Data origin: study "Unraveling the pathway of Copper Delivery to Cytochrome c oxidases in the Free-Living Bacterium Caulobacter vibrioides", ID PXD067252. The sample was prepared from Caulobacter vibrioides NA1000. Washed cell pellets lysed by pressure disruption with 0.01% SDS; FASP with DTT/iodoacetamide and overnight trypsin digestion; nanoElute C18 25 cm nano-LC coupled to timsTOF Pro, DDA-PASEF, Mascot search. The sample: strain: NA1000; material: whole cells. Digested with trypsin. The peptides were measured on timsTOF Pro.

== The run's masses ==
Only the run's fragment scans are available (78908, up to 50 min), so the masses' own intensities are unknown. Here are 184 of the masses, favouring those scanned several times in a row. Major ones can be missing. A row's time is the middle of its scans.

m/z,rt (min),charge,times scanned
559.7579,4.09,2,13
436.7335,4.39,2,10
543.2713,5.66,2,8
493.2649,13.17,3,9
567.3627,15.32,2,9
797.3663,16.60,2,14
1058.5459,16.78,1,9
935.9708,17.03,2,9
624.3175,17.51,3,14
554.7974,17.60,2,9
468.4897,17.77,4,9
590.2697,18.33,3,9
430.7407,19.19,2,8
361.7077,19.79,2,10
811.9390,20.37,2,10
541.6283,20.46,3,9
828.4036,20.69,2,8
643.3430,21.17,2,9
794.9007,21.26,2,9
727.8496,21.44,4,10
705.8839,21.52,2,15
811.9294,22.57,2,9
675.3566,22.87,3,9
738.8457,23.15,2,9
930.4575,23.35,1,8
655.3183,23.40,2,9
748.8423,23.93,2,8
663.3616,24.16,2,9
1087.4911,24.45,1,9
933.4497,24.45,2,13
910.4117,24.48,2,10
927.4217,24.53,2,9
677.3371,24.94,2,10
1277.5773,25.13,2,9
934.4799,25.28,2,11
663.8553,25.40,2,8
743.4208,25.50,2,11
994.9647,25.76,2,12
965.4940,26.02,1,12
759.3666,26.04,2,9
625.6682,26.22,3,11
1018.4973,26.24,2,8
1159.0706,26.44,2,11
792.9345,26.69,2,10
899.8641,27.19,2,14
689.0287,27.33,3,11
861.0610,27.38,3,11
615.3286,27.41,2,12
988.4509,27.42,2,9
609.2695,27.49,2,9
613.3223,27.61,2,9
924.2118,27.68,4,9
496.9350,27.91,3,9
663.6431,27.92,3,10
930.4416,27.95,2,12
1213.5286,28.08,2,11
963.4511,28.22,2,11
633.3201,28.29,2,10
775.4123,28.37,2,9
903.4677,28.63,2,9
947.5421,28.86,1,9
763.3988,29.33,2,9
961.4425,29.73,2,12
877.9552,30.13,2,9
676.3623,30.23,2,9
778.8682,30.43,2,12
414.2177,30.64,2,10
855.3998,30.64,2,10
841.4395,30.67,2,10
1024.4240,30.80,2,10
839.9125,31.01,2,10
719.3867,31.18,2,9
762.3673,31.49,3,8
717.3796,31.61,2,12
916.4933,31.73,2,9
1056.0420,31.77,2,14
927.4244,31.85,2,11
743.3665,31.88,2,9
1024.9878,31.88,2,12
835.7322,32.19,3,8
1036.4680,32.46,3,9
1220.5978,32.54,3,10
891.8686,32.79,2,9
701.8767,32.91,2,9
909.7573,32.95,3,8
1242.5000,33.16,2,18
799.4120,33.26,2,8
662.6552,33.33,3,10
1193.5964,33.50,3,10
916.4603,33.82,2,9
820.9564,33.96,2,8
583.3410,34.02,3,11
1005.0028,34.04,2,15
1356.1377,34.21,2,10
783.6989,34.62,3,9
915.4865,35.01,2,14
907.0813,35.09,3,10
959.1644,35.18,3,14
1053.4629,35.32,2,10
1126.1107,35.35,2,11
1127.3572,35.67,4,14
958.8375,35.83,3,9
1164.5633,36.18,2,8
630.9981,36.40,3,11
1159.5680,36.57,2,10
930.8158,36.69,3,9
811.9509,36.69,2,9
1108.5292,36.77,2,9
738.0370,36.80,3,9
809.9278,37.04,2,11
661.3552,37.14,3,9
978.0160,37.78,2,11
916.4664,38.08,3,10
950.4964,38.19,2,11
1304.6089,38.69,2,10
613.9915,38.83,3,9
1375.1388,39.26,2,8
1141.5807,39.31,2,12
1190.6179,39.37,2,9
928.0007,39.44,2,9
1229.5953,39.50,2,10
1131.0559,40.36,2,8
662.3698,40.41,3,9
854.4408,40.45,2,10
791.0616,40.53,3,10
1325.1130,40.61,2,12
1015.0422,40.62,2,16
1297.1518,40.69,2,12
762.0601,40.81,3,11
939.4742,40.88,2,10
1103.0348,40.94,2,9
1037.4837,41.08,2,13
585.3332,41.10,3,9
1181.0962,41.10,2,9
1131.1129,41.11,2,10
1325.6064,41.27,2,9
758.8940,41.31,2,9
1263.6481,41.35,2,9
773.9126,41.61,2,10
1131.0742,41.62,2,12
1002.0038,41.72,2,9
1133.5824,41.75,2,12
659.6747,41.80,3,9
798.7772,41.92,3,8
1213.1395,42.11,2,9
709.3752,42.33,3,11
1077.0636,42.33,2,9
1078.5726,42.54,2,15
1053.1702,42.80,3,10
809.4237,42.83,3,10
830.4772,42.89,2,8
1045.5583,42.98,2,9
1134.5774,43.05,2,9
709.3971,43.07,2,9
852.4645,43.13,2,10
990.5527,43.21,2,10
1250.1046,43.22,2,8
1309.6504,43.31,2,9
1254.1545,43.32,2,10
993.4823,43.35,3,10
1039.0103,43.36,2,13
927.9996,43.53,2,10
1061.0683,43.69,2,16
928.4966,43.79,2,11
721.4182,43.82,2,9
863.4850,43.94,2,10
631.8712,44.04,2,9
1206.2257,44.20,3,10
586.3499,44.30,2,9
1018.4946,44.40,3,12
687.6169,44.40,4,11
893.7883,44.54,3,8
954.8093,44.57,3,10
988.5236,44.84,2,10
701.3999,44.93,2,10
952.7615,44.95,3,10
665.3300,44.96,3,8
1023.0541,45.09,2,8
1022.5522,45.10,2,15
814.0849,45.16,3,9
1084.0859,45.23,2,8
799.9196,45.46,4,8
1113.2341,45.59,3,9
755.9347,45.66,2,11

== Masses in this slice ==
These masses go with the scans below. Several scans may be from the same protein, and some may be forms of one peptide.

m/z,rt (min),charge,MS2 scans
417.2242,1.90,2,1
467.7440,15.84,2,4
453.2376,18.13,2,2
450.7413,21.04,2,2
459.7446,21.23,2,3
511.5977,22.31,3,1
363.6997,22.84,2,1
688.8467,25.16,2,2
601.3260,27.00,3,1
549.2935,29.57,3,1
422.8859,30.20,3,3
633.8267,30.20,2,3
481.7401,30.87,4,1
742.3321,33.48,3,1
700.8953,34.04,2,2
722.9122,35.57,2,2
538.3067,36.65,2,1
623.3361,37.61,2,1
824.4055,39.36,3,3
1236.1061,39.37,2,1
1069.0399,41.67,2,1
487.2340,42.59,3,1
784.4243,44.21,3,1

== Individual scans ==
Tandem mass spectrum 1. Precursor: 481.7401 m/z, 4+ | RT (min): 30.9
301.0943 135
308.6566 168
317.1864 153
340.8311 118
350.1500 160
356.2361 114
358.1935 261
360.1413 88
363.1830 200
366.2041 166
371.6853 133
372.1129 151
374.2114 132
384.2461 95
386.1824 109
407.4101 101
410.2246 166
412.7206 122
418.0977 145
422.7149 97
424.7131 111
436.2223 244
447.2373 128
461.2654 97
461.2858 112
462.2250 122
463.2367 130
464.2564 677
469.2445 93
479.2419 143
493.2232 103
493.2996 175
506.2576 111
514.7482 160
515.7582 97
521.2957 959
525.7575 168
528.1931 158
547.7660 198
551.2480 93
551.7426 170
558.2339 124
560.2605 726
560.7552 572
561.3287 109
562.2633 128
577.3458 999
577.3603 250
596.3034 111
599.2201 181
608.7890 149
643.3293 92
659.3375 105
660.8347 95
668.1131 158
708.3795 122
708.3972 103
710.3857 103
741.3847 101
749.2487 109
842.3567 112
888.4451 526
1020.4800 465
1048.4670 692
Rank 1: RLNHHTEC(+57.02)APMLFAAR (prob. 90%)
Fragment assignments: 356.2361: a3; 371.6853: b6-NH3²⁺; 447.2373: y4-NH3; 463.2367: internal-MLFA; 464.2564: y4; 493.2996: a4; 521.2957: b4; 551.2480: b9-H2O²⁺; 551.7426: b9-NH3²⁺; 560.2605: b9²⁺; 577.3458: y5; 608.7890: b10²⁺; 708.3795: y6; 741.3847: b6-H2O; 888.4451: b7; 1020.4800: a8; 1048.4670: b8

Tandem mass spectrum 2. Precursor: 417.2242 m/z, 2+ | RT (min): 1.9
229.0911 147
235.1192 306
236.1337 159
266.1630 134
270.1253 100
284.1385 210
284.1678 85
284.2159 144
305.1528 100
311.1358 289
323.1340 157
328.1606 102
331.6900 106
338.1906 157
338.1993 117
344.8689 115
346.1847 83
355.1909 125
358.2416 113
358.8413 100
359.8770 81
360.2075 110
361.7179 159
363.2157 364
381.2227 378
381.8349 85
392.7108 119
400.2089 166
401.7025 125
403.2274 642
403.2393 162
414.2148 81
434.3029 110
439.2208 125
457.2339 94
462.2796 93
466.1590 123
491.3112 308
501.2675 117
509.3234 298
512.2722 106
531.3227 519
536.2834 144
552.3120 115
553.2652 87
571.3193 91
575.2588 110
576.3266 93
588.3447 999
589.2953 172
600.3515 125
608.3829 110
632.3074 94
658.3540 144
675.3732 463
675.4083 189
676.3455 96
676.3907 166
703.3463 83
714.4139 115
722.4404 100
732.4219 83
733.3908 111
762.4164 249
Rank 1: ASSGKVER (prob. 90%)
Fragment assignments: 266.1630: y4²⁺; 338.1906: y6²⁺; 403.2274: y3; 512.2722: b6-H2O; 531.3227: y4; 571.3193: y5-NH3; 588.3447: y5; 658.3540: y6-NH3; 675.3732: y6; 762.4164: y7

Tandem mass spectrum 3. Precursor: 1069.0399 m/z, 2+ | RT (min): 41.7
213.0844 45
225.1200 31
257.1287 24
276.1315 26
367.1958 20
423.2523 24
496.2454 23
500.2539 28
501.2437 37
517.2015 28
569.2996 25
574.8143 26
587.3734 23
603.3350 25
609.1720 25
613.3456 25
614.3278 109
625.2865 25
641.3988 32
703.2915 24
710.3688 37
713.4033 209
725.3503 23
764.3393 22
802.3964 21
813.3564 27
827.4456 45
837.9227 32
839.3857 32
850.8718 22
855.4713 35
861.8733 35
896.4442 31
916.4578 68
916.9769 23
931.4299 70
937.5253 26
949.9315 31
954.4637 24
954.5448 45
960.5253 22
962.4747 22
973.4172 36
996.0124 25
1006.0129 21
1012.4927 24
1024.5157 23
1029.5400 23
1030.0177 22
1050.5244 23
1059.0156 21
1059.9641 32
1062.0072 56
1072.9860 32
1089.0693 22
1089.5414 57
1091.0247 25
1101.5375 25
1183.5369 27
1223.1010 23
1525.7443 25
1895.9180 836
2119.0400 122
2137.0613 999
Rank 1: QIPQFQLVNPDM(+15.99)TLEGYK (prob. 90%)
Fragment assignments: 225.1200: b2-NH3; 367.1958: y3; 496.2454: y4; 501.2437: internal-PQFQ; 614.3278: b5; 703.2915: internal-PDM(+15.99)TLE; 710.3688: y6; 725.3503: b6-NH3; 839.3857: y7-H2O; 855.4713: b7; 937.5253: b8-NH3; 954.5448: b8; 996.0124: y17-H2O²⁺; 1183.5369: y10; 1895.9180: y16; 2137.0613: p

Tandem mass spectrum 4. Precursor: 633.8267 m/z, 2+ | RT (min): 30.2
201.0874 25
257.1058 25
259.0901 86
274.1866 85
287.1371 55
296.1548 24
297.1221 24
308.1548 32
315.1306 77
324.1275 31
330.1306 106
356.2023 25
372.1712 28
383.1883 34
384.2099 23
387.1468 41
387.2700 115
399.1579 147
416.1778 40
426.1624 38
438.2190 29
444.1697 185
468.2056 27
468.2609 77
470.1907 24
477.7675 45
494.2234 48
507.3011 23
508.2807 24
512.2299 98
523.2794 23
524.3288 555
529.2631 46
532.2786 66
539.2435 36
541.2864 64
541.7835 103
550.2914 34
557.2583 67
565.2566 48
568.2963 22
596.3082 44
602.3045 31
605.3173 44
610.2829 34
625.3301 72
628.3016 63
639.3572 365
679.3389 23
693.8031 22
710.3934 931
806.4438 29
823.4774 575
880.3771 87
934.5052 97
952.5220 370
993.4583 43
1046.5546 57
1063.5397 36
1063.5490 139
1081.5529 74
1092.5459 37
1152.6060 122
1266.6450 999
Rank 1: GGAEELADHLVR (prob. 99%)
Fragment assignments: 201.0874: internal-AE; 259.0901: internal-EE; 274.1866: y2; 287.1371: a4; 297.1221: b4-H2O; 315.1306: b4; 324.1275: internal-ADH; 330.1306: internal-AEE; 387.2700: y3; 416.1778: a5; 426.1624: b5-H2O; 444.1697: b5; 507.3011: y4-NH3; 524.3288: y4; 529.2631: a6; 532.2786: y9-H2O²⁺; 539.2435: b6-H2O; 541.2864: y9²⁺; 557.2583: b6; 568.2963: y10-NH3²⁺; 596.3082: y11-H2O²⁺; 605.3173: y11²⁺; 610.2829: b7-H2O; 628.3016: b7; 639.3572: y5; 710.3934: y6; 806.4438: y7-NH3; 823.4774: y7; 880.3771: b9; 934.5052: y8-H2O; 952.5220: y8; 993.4583: b10; 1063.5490: y9-H2O; 1081.5529: y9; 1092.5459: b11; 1152.6060: y10; 1266.6450: p

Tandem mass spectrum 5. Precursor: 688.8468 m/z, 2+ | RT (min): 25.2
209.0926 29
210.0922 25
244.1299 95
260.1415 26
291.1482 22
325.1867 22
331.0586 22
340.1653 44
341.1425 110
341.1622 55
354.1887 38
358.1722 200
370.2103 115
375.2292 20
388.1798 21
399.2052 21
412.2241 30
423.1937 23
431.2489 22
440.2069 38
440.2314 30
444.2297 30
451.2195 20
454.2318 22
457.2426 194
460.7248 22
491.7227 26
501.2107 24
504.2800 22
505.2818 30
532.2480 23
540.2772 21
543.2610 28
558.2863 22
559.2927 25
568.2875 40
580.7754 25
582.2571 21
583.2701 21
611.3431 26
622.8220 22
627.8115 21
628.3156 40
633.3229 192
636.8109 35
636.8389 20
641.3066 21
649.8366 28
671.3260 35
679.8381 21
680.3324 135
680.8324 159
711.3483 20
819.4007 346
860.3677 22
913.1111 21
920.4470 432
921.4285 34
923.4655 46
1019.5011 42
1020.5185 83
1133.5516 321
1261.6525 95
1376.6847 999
Rank 1: DKNVTWEETVR (prob. 99%)
Fragment assignments: 244.1299: b2; 340.1653: b3-H2O; 341.1425: b3-NH3; 358.1722: b3; 375.2292: y3; 440.2069: b4-NH3; 457.2426: b4; 460.7248: y7²⁺; 504.2800: y4; 540.2772: b5-H2O; 558.2863: b5; 622.8220: y10-NH3²⁺; 633.3229: y5; 679.8381: p-H2O²⁺; 680.3324: p-NH3²⁺; 680.8324: p-NH3²⁺ iso1; 819.4007: y6; 920.4470: y7; 1019.5011: y8; 1133.5516: y9; 1261.6525: y10; 1376.6847: p

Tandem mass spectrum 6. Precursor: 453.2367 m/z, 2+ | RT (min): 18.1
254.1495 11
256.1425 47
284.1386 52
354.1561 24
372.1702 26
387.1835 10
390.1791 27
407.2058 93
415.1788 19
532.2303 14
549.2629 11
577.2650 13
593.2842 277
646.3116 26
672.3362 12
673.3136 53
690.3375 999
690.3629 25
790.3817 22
Rank 1: SKPWMTR (prob. 99%)
Fragment assignments: 256.1425: internal-PW-CO; 284.1386: internal-PW; 390.1791: y3-NH3; 407.2058: y3; 415.1788: internal-PWM; 593.2842: y4; 672.3362: y5-H2O; 673.3136: y5-NH3; 690.3375: y5

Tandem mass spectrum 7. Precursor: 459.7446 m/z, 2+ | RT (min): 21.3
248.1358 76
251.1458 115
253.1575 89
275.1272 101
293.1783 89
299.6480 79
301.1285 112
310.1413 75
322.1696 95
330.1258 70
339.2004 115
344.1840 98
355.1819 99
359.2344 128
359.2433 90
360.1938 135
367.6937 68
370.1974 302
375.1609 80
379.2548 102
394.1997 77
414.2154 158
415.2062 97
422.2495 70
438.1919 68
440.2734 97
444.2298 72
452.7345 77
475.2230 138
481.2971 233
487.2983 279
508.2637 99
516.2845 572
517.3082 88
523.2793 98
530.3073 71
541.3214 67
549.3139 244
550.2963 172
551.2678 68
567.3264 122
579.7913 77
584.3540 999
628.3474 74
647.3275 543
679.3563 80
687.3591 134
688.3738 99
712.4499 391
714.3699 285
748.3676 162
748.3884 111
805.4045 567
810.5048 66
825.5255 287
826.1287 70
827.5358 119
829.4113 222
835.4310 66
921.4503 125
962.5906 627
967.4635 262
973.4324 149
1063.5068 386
Rank 1: IGTMGVNAR (prob. 99%)
Fragment assignments: 360.1938: y3; 394.1997: y8-H2O²⁺; 516.2845: y5; 647.3275: y6; 748.3676: y7; 805.4045: y8
Further peaks fit a co-eluting peptide: LYHHLKPQLAR, charge 3, m/z 459.27; its peaks: 359.2344: y3; 487.2983: y4; 551.2678: b4; 825.5255: y7

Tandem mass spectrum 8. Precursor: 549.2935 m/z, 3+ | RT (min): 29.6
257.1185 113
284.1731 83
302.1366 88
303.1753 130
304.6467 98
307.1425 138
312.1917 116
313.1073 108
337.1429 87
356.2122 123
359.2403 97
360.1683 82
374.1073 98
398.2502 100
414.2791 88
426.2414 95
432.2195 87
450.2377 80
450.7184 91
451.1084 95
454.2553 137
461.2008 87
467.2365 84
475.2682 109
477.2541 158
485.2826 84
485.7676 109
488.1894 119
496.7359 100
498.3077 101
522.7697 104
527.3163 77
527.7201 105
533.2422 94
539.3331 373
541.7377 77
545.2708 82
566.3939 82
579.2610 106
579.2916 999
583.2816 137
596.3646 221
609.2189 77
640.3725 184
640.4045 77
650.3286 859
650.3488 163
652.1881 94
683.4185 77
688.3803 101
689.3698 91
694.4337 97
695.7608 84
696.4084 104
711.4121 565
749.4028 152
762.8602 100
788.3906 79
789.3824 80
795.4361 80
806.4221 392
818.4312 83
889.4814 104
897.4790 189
Rank 1: RPATLTAEGVAFEQR (prob. 99%)
Fragment assignments: 302.1366: internal-TAE; 303.1753: y2; 356.2122: b7²⁺; 398.2502: a4; 426.2414: b4; 432.2195: y3; 539.3331: b5; 545.2708: y10-H2O²⁺; 579.2916: y4; 640.3725: b6; 650.3286: y5; 683.4185: a7; 711.4121: b7; 749.4028: y6; 788.3906: y7-H2O; 789.3824: y7-NH3; 806.4221: y7; 897.4790: b9

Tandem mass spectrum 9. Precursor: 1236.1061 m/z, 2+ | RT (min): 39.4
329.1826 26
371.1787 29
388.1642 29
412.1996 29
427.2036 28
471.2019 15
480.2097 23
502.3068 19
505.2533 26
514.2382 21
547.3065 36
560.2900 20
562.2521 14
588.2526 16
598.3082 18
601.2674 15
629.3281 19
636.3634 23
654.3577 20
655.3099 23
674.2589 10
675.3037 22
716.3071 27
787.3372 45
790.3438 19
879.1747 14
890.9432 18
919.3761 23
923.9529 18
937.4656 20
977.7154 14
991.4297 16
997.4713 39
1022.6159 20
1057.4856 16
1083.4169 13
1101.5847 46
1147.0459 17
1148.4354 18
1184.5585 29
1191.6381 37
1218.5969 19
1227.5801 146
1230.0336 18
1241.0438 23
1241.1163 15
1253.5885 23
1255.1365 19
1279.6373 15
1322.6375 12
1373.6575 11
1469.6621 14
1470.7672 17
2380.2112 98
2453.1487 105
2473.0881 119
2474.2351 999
Rank 1: C(+57.02)LGGPSGSAPITISDQAAEHIFSR (prob. 60%)
Fragment assignments: 388.1642: b4; 716.3071: b8; 787.3372: b9; 997.4713: b11; 1227.5801: p-NH3²⁺; 1373.6575: y12

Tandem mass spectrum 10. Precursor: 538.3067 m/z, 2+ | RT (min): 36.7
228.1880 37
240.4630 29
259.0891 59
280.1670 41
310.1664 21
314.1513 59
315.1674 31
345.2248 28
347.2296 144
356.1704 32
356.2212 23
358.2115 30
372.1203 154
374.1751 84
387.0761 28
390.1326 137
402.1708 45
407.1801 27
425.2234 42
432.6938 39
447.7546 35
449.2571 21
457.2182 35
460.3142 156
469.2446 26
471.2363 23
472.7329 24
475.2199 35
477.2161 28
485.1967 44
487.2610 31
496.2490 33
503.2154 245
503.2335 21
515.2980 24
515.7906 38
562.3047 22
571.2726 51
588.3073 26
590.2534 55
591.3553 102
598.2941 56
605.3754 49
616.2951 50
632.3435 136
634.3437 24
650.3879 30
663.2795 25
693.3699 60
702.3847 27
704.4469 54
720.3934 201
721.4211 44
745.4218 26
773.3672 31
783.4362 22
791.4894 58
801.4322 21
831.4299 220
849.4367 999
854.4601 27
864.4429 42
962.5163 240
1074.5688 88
Rank 1: LIEEMLISK (prob. 99%)
Fragment assignments: 347.2296: y3; 356.2212: b3; 372.1203: internal-EEM-H2O; 374.1751: internal-EML; 390.1326: internal-EEM; 425.2234: y7²⁺; 460.3142: y4; 487.2610: internal-EMLI; 503.2154: internal-IEEM; 588.3073: a5; 591.3553: y5; 598.2941: b5-H2O; 616.2951: b5; 702.3847: y6-H2O; 720.3934: y6; 831.4299: y7-H2O; 849.4367: y7; 962.5163: y8

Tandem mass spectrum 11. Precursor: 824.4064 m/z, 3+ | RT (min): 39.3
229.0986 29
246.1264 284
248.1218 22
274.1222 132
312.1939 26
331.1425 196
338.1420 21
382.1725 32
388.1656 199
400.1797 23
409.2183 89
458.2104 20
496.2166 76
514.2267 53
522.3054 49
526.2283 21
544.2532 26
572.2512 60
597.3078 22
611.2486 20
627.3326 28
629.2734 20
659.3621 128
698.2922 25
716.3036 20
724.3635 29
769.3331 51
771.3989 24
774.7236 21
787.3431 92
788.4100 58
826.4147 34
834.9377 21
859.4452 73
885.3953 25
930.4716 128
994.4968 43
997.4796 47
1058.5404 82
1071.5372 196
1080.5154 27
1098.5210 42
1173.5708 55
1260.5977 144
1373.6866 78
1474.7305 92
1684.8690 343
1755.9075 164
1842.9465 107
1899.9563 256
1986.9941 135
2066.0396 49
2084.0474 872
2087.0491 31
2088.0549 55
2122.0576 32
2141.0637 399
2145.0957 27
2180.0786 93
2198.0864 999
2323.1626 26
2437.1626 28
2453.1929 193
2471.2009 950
Rank 1: C(+57.02)LGGPSGSAPITISDQAAEHIFSR (prob. 99%)
Fragment assignments: 246.1264: a2; 274.1222: b2; 312.1939: internal-PIT; 331.1425: b3; 388.1656: b4; 409.2183: y3; 522.3054: y4; 544.2532: a6; 572.2512: b6; 627.3326: internal-PITISD; 629.2734: b7; 659.3621: y5; 698.2922: b8-H2O; 716.3036: b8; 769.3331: b9-H2O; 787.3431: b9; 788.4100: y6; 859.4452: y7; 930.4716: y8; 997.4796: b11; 1058.5404: y9; 1080.5154: b12-H2O; 1098.5210: b12; 1173.5708: y10; 1260.5977: y11; 1373.6866: y12; 1474.7305: y13; 1684.8690: y15; 1755.9075: y16; 1842.9465: y17; 1899.9563: y18; 1986.9941: y19; 2066.0396: y20-H2O; 2084.0474: y20; 2141.0637: y21; 2180.0786: y22-H2O; 2198.0864: y22; 2471.2009: p

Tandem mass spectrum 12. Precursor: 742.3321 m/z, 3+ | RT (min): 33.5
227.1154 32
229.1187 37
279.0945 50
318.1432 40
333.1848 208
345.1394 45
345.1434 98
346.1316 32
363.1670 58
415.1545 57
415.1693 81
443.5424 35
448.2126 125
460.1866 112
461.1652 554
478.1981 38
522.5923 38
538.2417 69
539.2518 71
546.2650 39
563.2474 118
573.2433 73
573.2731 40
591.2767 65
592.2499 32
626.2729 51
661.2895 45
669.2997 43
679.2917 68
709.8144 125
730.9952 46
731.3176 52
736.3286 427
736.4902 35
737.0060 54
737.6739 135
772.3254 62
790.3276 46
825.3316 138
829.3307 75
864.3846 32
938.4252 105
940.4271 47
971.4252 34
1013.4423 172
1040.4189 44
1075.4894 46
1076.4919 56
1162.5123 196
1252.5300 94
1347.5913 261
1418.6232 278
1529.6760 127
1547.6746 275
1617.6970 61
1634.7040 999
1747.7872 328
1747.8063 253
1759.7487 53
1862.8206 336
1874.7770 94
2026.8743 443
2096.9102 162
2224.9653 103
Rank 1: QAYDLSEAGQSHLDFDDTGR (prob. 99%)
Fragment assignments: 229.1187: internal-DL; 333.1848: y3; 345.1394: internal-SEAG; 363.1670: b3; 448.2126: y4; 460.1866: b4-H2O; 461.1652: b4-NH3; 478.1981: b4; 538.2417: y9²⁺; 563.2474: y5; 573.2433: y10-NH3²⁺; 573.2731: b5-H2O; 591.2767: b5; 661.2895: b6-NH3; 709.8144: y13²⁺; 736.3286: p-H2O³⁺; 790.3276: b7-NH3; 825.3316: y7; 938.4252: y8; 1013.4423: y18²⁺; 1075.4894: y9; 1076.4919: y9 iso1; 1162.5123: y10; 1347.5913: y12; 1418.6232: y13; 1529.6760: y14-H2O; 1547.6746: y14; 1617.6970: y15-NH3; 1634.7040: y15; 1747.7872: y16; 1759.7487: b16-H2O; 1862.8206: y17; 1874.7770: b17-H2O; 2096.9102: y19; 2224.9653: p

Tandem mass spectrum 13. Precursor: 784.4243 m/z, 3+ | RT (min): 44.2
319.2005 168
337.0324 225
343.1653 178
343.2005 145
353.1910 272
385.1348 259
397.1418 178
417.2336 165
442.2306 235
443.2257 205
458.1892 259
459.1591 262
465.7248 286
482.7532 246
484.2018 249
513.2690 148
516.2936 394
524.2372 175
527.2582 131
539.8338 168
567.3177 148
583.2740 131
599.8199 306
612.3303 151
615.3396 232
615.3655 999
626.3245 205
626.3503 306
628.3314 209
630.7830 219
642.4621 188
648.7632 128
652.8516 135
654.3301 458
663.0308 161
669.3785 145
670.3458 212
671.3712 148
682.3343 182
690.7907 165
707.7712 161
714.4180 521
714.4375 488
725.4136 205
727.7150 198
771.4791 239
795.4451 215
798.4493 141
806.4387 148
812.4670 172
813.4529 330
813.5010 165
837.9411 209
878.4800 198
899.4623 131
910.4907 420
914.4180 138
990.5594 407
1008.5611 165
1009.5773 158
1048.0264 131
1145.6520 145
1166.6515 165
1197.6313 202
Rank 1: AGIEAALVSTLQPGDDVVVVNAGR (prob. 90%)
Fragment assignments: 343.2005: internal-TLQ; 353.1910: b4-H2O; 385.1348: internal-PGDD; 442.2306: b5; 513.2690: b6; 516.2936: y5; 583.2740: internal-PGDDVV; 615.3655: y6; 626.3503: b7; 654.3301: y13-H2O²⁺; 714.4180: y7; 725.4136: b8; 812.4670: b9; 813.5010: y8; 1008.5611: b11-H2O; 1197.6313: y12

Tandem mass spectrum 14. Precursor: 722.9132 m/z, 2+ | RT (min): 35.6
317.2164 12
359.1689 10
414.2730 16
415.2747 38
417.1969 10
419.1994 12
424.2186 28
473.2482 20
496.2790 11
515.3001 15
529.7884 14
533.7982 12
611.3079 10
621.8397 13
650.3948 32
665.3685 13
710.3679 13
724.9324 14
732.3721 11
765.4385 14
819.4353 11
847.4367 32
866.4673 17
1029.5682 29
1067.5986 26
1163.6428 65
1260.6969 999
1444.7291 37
Rank 1: LAPPSLTDVHPLGK (prob. 99%)
Fragment assignments: 317.2164: y3; 414.2730: y4; 417.1969: internal-SLTD; 496.2790: internal-PPSLT; 533.7982: y10²⁺; 611.3079: internal-PPSLTD; 621.8397: y12-H2O²⁺; 650.3948: y6; 765.4385: y7; 866.4673: y8; 1163.6428: y11; 1260.6969: y12

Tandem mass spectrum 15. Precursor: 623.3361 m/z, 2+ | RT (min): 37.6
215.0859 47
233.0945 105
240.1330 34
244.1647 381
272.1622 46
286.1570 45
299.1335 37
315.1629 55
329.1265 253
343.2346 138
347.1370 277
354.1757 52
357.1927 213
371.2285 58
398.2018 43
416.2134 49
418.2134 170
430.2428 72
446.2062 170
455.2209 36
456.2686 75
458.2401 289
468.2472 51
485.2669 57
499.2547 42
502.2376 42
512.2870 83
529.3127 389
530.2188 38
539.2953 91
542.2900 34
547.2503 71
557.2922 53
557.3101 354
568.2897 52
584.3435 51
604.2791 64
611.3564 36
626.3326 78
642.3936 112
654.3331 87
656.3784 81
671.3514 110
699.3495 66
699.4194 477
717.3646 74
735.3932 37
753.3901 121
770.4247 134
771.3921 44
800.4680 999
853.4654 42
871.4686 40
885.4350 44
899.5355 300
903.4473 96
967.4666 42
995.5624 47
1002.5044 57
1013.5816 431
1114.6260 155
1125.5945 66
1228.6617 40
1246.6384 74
Rank 1: MTNVTGIWVPK (prob. 99%)
Fragment assignments: 215.0859: b2-H2O; 233.0945: b2; 244.1647: y2; 272.1622: internal-TGI; 286.1570: internal-WV; 329.1265: b3-H2O; 343.2346: y3; 347.1370: b3; 357.1927: internal-GIW; 371.2285: internal-VTGI; 416.2134: internal-TNVT; 418.2134: a4; 446.2062: b4; 458.2401: internal-TGIW; 512.2870: y4-NH3; 529.3127: y4; 530.2188: b5-NH3; 547.2503: b5; 604.2791: b6; 642.3936: y5; 699.3495: b7-H2O; 699.4194: y6; 717.3646: b7; 800.4680: y7; 885.4350: b8-H2O; 899.5355: y8; 903.4473: b8; 995.5624: y9-H2O; 1002.5044: b9; 1013.5816: y9; 1114.6260: y10

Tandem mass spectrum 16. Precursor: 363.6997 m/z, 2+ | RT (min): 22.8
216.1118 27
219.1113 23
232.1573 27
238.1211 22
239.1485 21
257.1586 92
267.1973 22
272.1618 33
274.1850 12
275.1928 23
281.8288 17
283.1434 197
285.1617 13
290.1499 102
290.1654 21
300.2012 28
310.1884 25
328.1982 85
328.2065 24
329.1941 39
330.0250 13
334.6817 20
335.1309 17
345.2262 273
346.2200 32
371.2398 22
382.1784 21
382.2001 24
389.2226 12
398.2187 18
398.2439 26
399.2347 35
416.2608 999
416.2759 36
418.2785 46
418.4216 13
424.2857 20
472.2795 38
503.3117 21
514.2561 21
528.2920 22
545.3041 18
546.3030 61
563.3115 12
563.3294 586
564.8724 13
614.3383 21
Rank 1: not identified

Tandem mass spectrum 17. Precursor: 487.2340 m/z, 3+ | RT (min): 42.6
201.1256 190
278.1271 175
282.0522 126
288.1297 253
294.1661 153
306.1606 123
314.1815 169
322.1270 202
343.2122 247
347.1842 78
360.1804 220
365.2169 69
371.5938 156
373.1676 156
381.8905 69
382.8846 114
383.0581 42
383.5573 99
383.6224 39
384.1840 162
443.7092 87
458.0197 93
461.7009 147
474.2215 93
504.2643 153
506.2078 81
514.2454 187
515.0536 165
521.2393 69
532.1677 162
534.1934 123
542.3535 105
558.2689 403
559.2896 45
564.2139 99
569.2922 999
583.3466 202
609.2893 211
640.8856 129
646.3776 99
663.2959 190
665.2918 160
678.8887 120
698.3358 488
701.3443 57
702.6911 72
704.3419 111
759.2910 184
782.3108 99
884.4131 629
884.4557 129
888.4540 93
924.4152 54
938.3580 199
Rank 1: EIFWWEWAHR (prob. 90%)
Fragment assignments: 294.1661: y2-H2O; 558.2689: b4-H2O; 569.2922: y4; 609.2893: y8²⁺; 698.3358: y5; 884.4131: y6

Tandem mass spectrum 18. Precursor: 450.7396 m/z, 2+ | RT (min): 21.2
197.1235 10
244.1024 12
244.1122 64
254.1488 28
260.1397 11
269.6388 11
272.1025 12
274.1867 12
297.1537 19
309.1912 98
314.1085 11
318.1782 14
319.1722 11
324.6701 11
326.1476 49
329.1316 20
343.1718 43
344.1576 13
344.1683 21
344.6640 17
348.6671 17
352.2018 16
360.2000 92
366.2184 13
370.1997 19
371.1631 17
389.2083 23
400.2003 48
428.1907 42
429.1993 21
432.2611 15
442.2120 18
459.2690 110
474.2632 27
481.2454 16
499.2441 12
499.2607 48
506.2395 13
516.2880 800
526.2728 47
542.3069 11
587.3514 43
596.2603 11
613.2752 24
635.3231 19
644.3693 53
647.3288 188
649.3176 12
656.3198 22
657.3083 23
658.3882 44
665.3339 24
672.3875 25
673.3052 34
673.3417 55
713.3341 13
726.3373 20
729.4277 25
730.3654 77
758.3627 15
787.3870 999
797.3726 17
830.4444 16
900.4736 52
Compared with scan 7, this peptide measures about 18.01 Da lighter. The peaks in common include that scan's y3, y5 and y6. Moved by the same mass: that scan's y7 to 730.3654, y8 to 787.3870.
Rank 1: IGT(-18.01)MGVNAR (prob. 90%)
Fragment assignments: 254.1488: b3; 343.1718: y3-NH3; 360.2000: y3; 442.2120: b5; 459.2690: y4; 499.2607: y5-NH3; 516.2880: y5; 647.3288: y6; 713.3341: y7-NH3; 730.3654: y7; 787.3870: y8; 900.4736: p

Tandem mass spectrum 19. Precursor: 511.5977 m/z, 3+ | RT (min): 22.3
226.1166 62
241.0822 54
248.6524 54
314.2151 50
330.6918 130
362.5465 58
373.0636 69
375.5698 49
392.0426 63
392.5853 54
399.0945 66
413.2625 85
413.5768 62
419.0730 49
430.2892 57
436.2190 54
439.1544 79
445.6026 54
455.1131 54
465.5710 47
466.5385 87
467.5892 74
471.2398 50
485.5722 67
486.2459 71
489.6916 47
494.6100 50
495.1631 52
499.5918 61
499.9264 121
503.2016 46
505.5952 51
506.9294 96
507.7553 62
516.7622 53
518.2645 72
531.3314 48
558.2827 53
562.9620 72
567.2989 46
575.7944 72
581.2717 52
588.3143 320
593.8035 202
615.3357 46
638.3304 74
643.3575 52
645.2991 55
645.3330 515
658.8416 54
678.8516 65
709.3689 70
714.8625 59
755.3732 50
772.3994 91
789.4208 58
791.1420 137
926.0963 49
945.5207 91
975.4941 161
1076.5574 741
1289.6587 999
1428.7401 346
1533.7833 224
Relative to scan 5, this peptide measures about 156.09 Da heavier. Recurring here: scan 5's b5. Moved by the same mass: scan 5's y3 to 531.3314 (y4 here), y5 to 789.4208 (y6 here), y6 to 975.4941 (y7 here), y7 to 1076.5574 (y8 here), y9 to 1289.6587 (y10 here).
Rank 1: DKNVTWEETVRR (prob. 99%)
Fragment assignments: 226.1166: b2-H2O; 330.6918: y5²⁺; 413.2625: y3-NH3; 430.2892: y3; 505.5952: p-H2O³⁺; 531.3314: y4; 558.2827: b5; 588.3143: y9²⁺; 643.3575: y5-NH3; 645.3330: y10²⁺; 709.3689: y11²⁺; 772.3994: y6-NH3; 789.4208: y6; 975.4941: y7; 1076.5574: y8; 1289.6587: y10

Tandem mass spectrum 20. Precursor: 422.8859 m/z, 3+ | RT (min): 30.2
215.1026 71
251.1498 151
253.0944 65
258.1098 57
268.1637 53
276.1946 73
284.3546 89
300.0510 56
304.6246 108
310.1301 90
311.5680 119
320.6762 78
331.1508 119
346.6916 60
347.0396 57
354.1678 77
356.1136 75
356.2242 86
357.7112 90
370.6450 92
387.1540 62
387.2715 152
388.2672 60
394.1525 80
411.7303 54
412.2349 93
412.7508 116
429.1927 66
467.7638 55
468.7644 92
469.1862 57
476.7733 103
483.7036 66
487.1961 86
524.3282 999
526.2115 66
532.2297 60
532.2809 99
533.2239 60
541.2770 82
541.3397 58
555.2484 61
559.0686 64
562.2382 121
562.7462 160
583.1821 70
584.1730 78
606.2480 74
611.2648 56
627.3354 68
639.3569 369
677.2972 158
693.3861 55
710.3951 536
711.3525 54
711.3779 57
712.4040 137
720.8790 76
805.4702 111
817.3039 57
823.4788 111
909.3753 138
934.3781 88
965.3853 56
Same neutral mass as scan 4, in a different charge state and at about the same time. The peaks in common include scan 4's y3, y4, y5, y6, y7 and y9²⁺.
Rank 1: GGAEELADHLVR (prob. 99%)
Fragment assignments: 258.1098: internal-GAE; 346.6916: y6-H2O²⁺; 387.1540: internal-GAEE; 387.2715: y3; 467.7638: y8-H2O²⁺; 524.3282: y4; 532.2809: y9-H2O²⁺; 541.2770: y9²⁺; 639.3569: y5; 710.3951: y6; 805.4702: y7-H2O; 823.4788: y7

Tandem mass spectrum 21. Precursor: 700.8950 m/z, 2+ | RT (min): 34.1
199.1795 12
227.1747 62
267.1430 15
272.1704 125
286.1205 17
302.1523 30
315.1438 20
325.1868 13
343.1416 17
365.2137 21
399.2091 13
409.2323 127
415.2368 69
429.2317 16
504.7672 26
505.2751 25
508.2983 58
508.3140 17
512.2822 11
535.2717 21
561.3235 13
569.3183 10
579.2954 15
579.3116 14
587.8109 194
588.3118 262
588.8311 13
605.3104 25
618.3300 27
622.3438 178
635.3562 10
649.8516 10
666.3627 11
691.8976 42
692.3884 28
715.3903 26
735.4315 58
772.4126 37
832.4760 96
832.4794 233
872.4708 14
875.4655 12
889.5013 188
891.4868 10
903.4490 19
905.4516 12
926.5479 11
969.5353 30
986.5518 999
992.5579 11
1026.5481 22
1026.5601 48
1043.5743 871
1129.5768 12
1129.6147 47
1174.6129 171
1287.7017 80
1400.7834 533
Rank 1: LLMGPGPINVHPR (prob. 99%)
Fragment assignments: 199.1795: a2; 227.1747: b2; 272.1704: y2; 286.1205: internal-MGP; 302.1523: internal-LMG; 325.1868: internal-PIN; 343.1416: internal-MGPG; 409.2323: y3; 415.2368: b4; 508.2983: y4; 512.2822: b5; 569.3183: b6; 579.2954: y11-NH3²⁺; 587.8109: y11²⁺; 588.3118: y11²⁺ iso1; 605.3104: y5-NH3; 622.3438: y5; 666.3627: b7; 691.8976: p-H2O²⁺; 692.3884: p-NH3²⁺; 735.4315: y6; 832.4794: y7; 872.4708: y8-NH3; 889.5013: y8; 969.5353: y9-NH3; 986.5518: y9; 992.5579: b10; 1026.5481: y10-NH3; 1043.5743: y10; 1129.6147: b11; 1174.6129: y11; 1287.7017: y12; 1400.7834: p

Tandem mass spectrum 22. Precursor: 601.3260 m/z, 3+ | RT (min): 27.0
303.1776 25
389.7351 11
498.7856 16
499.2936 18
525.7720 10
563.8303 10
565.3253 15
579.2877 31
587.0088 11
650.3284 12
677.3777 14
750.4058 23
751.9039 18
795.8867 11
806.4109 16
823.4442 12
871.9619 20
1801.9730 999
Against scan 8, the neutral mass is about 156.10 Da heavier. Recurring here: that scan's y2, y4, y5 and y7.
Rank 1: RRPATLTAEGVAFEQR (prob. 90%)
Fragment assignments: 303.1776: y2; 389.7351: b7-H2O²⁺; 498.7856: b9²⁺; 565.3253: b5-NH3; 579.2877: y4; 650.3284: y5; 677.3777: b13-NH3²⁺; 750.4058: b14²⁺; 806.4109: y7; 823.4442: y15²⁺; 1801.9730: p

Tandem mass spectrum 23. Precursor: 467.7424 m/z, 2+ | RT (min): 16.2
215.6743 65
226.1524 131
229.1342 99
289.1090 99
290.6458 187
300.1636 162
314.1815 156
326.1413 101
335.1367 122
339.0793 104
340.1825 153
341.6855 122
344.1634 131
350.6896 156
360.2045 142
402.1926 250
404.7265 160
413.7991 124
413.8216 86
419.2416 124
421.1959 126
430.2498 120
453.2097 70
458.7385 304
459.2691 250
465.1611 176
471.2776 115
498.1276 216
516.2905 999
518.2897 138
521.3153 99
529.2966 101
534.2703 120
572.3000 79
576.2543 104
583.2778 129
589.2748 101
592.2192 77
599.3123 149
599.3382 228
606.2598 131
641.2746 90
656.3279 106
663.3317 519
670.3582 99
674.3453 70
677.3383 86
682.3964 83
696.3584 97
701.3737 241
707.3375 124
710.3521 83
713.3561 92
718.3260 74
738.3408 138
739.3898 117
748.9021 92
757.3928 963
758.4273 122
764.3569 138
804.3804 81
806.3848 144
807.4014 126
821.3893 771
Against scan 7, the neutral mass is about 16.00 Da heavier. Shared peaks include scan 7's y5. Shifted by that mass: that scan's y6 to 663.3317, y7 to 764.3569, y8 to 821.3893.
Rank 1: IGTM(+15.99)GVNAR (prob. 99%)
Fragment assignments: 360.2045: y3; 402.1926: y8-H2O²⁺; 458.7385: p-H2O²⁺; 459.2691: y4; 516.2905: y5; 663.3317: y6; 757.3928: y8-CH4SO; 764.3569: y7; 804.3804: y8-NH3; 821.3893: y8

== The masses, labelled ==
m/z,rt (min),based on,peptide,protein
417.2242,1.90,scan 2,ASSGKVER,Uncharacterized protein (A0A0H3C8K8)
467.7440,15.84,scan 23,IGTM(+15.99)GVNAR,Serine-pyruvate aminotransferase (A0A0H3CB84)
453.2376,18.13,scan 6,SKPWMTR,Uncharacterized protein (A0A0H3C8K8)
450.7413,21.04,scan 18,IGT(-18.01)MGVNAR,Serine-pyruvate aminotransferase (A0A0H3CB84)
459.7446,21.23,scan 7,IGTMGVNAR,Serine-pyruvate aminotransferase (A0A0H3CB84)
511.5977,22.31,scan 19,DKNVTWEETVRR,Glycosyltransferase (A0A0H3C6E6)
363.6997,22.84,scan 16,unknown,-
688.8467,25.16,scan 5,DKNVTWEETVR,Glycosyltransferase (A0A0H3C6E6)
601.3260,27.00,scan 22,RRPATLTAEGVAFEQR,MarR-family transcriptional regulator (A0A0H3CC21)
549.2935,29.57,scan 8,RPATLTAEGVAFEQR,MarR-family transcriptional regulator (A0A0H3CC21)
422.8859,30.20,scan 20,GGAEELADHLVR,Glycosyltransferase (A0A0H3C6E6)
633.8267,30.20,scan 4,GGAEELADHLVR,Glycosyltransferase (A0A0H3C6E6)
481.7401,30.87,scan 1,RLNHHTEC(+57.02)APMLFAAR,Serine-pyruvate aminotransferase (A0A0H3CB84)
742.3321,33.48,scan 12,QAYDLSEAGQSHLDFDDTGR,Glycosyltransferase (A0A0H3C6E6)
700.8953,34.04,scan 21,LLMGPGPINVHPR,Serine-pyruvate aminotransferase (A0A0H3CB84)
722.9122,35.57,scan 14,LAPPSLTDVHPLGK,glutathione transferase (A0A0H3CBN5)
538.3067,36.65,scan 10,LIEEMLISK,Glycosyltransferase (A0A0H3C6E6)
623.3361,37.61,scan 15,MTNVTGIWVPK,Serine-pyruvate aminotransferase (A0A0H3CB84)
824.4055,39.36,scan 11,C(+57.02)LGGPSGSAPITISDQAAEHIFSR,Serine-pyruvate aminotransferase (A0A0H3CB84)
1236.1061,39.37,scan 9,C(+57.02)LGGPSGSAPITISDQAAEHIFSR (uncertain),"Serine-pyruvate aminotransferase (A0A0H3CB84), if the peptide is right"
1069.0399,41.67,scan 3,QIPQFQLVNPDM(+15.99)TLEGYK,ctaA
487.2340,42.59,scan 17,EIFWWEWAHR,ctaA
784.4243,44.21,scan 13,AGIEAALVSTLQPGDDVVVVNAGR,Serine-pyruvate aminotransferase (A0A0H3CB84)

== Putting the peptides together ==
- Scans 1, 7, 11, 13, 15, 18, 21 and 23: 6 peptides of Serine-pyruvate aminotransferase (CCNA_02687, A0A0H3CB84). These scans cover residues 33-45, 93-116, 219-242, 280-295, 339-349 and 382-390 of its 426 residues. Scan 9 may belong here too.
- Scans 2 and 6: 2 peptides of Uncharacterized protein (CCNA_01079, A0A0H3C8K8). These scans cover residues 35-42 and 52-58 of its 58 residues.
- Scans 3 and 17: 2 peptides of Heme A synthase (ctaA, B8H551). These scans cover residues 70-97 of its 343 residues.
- Scans 4, 5, 10, 12, 19 and 20: 5 peptides of Glycosyltransferase (CCNA_01066, A0A0H3C6E6). These scans cover residues 15-26, 51-59, 94-113 and 331-342 of its 345 residues.
- Scans 8 and 22: 2 peptides of MarR-family transcriptional regulator (CCNA_03025, A0A0H3CC21). These scans cover residues 107-122 of its 168 residues.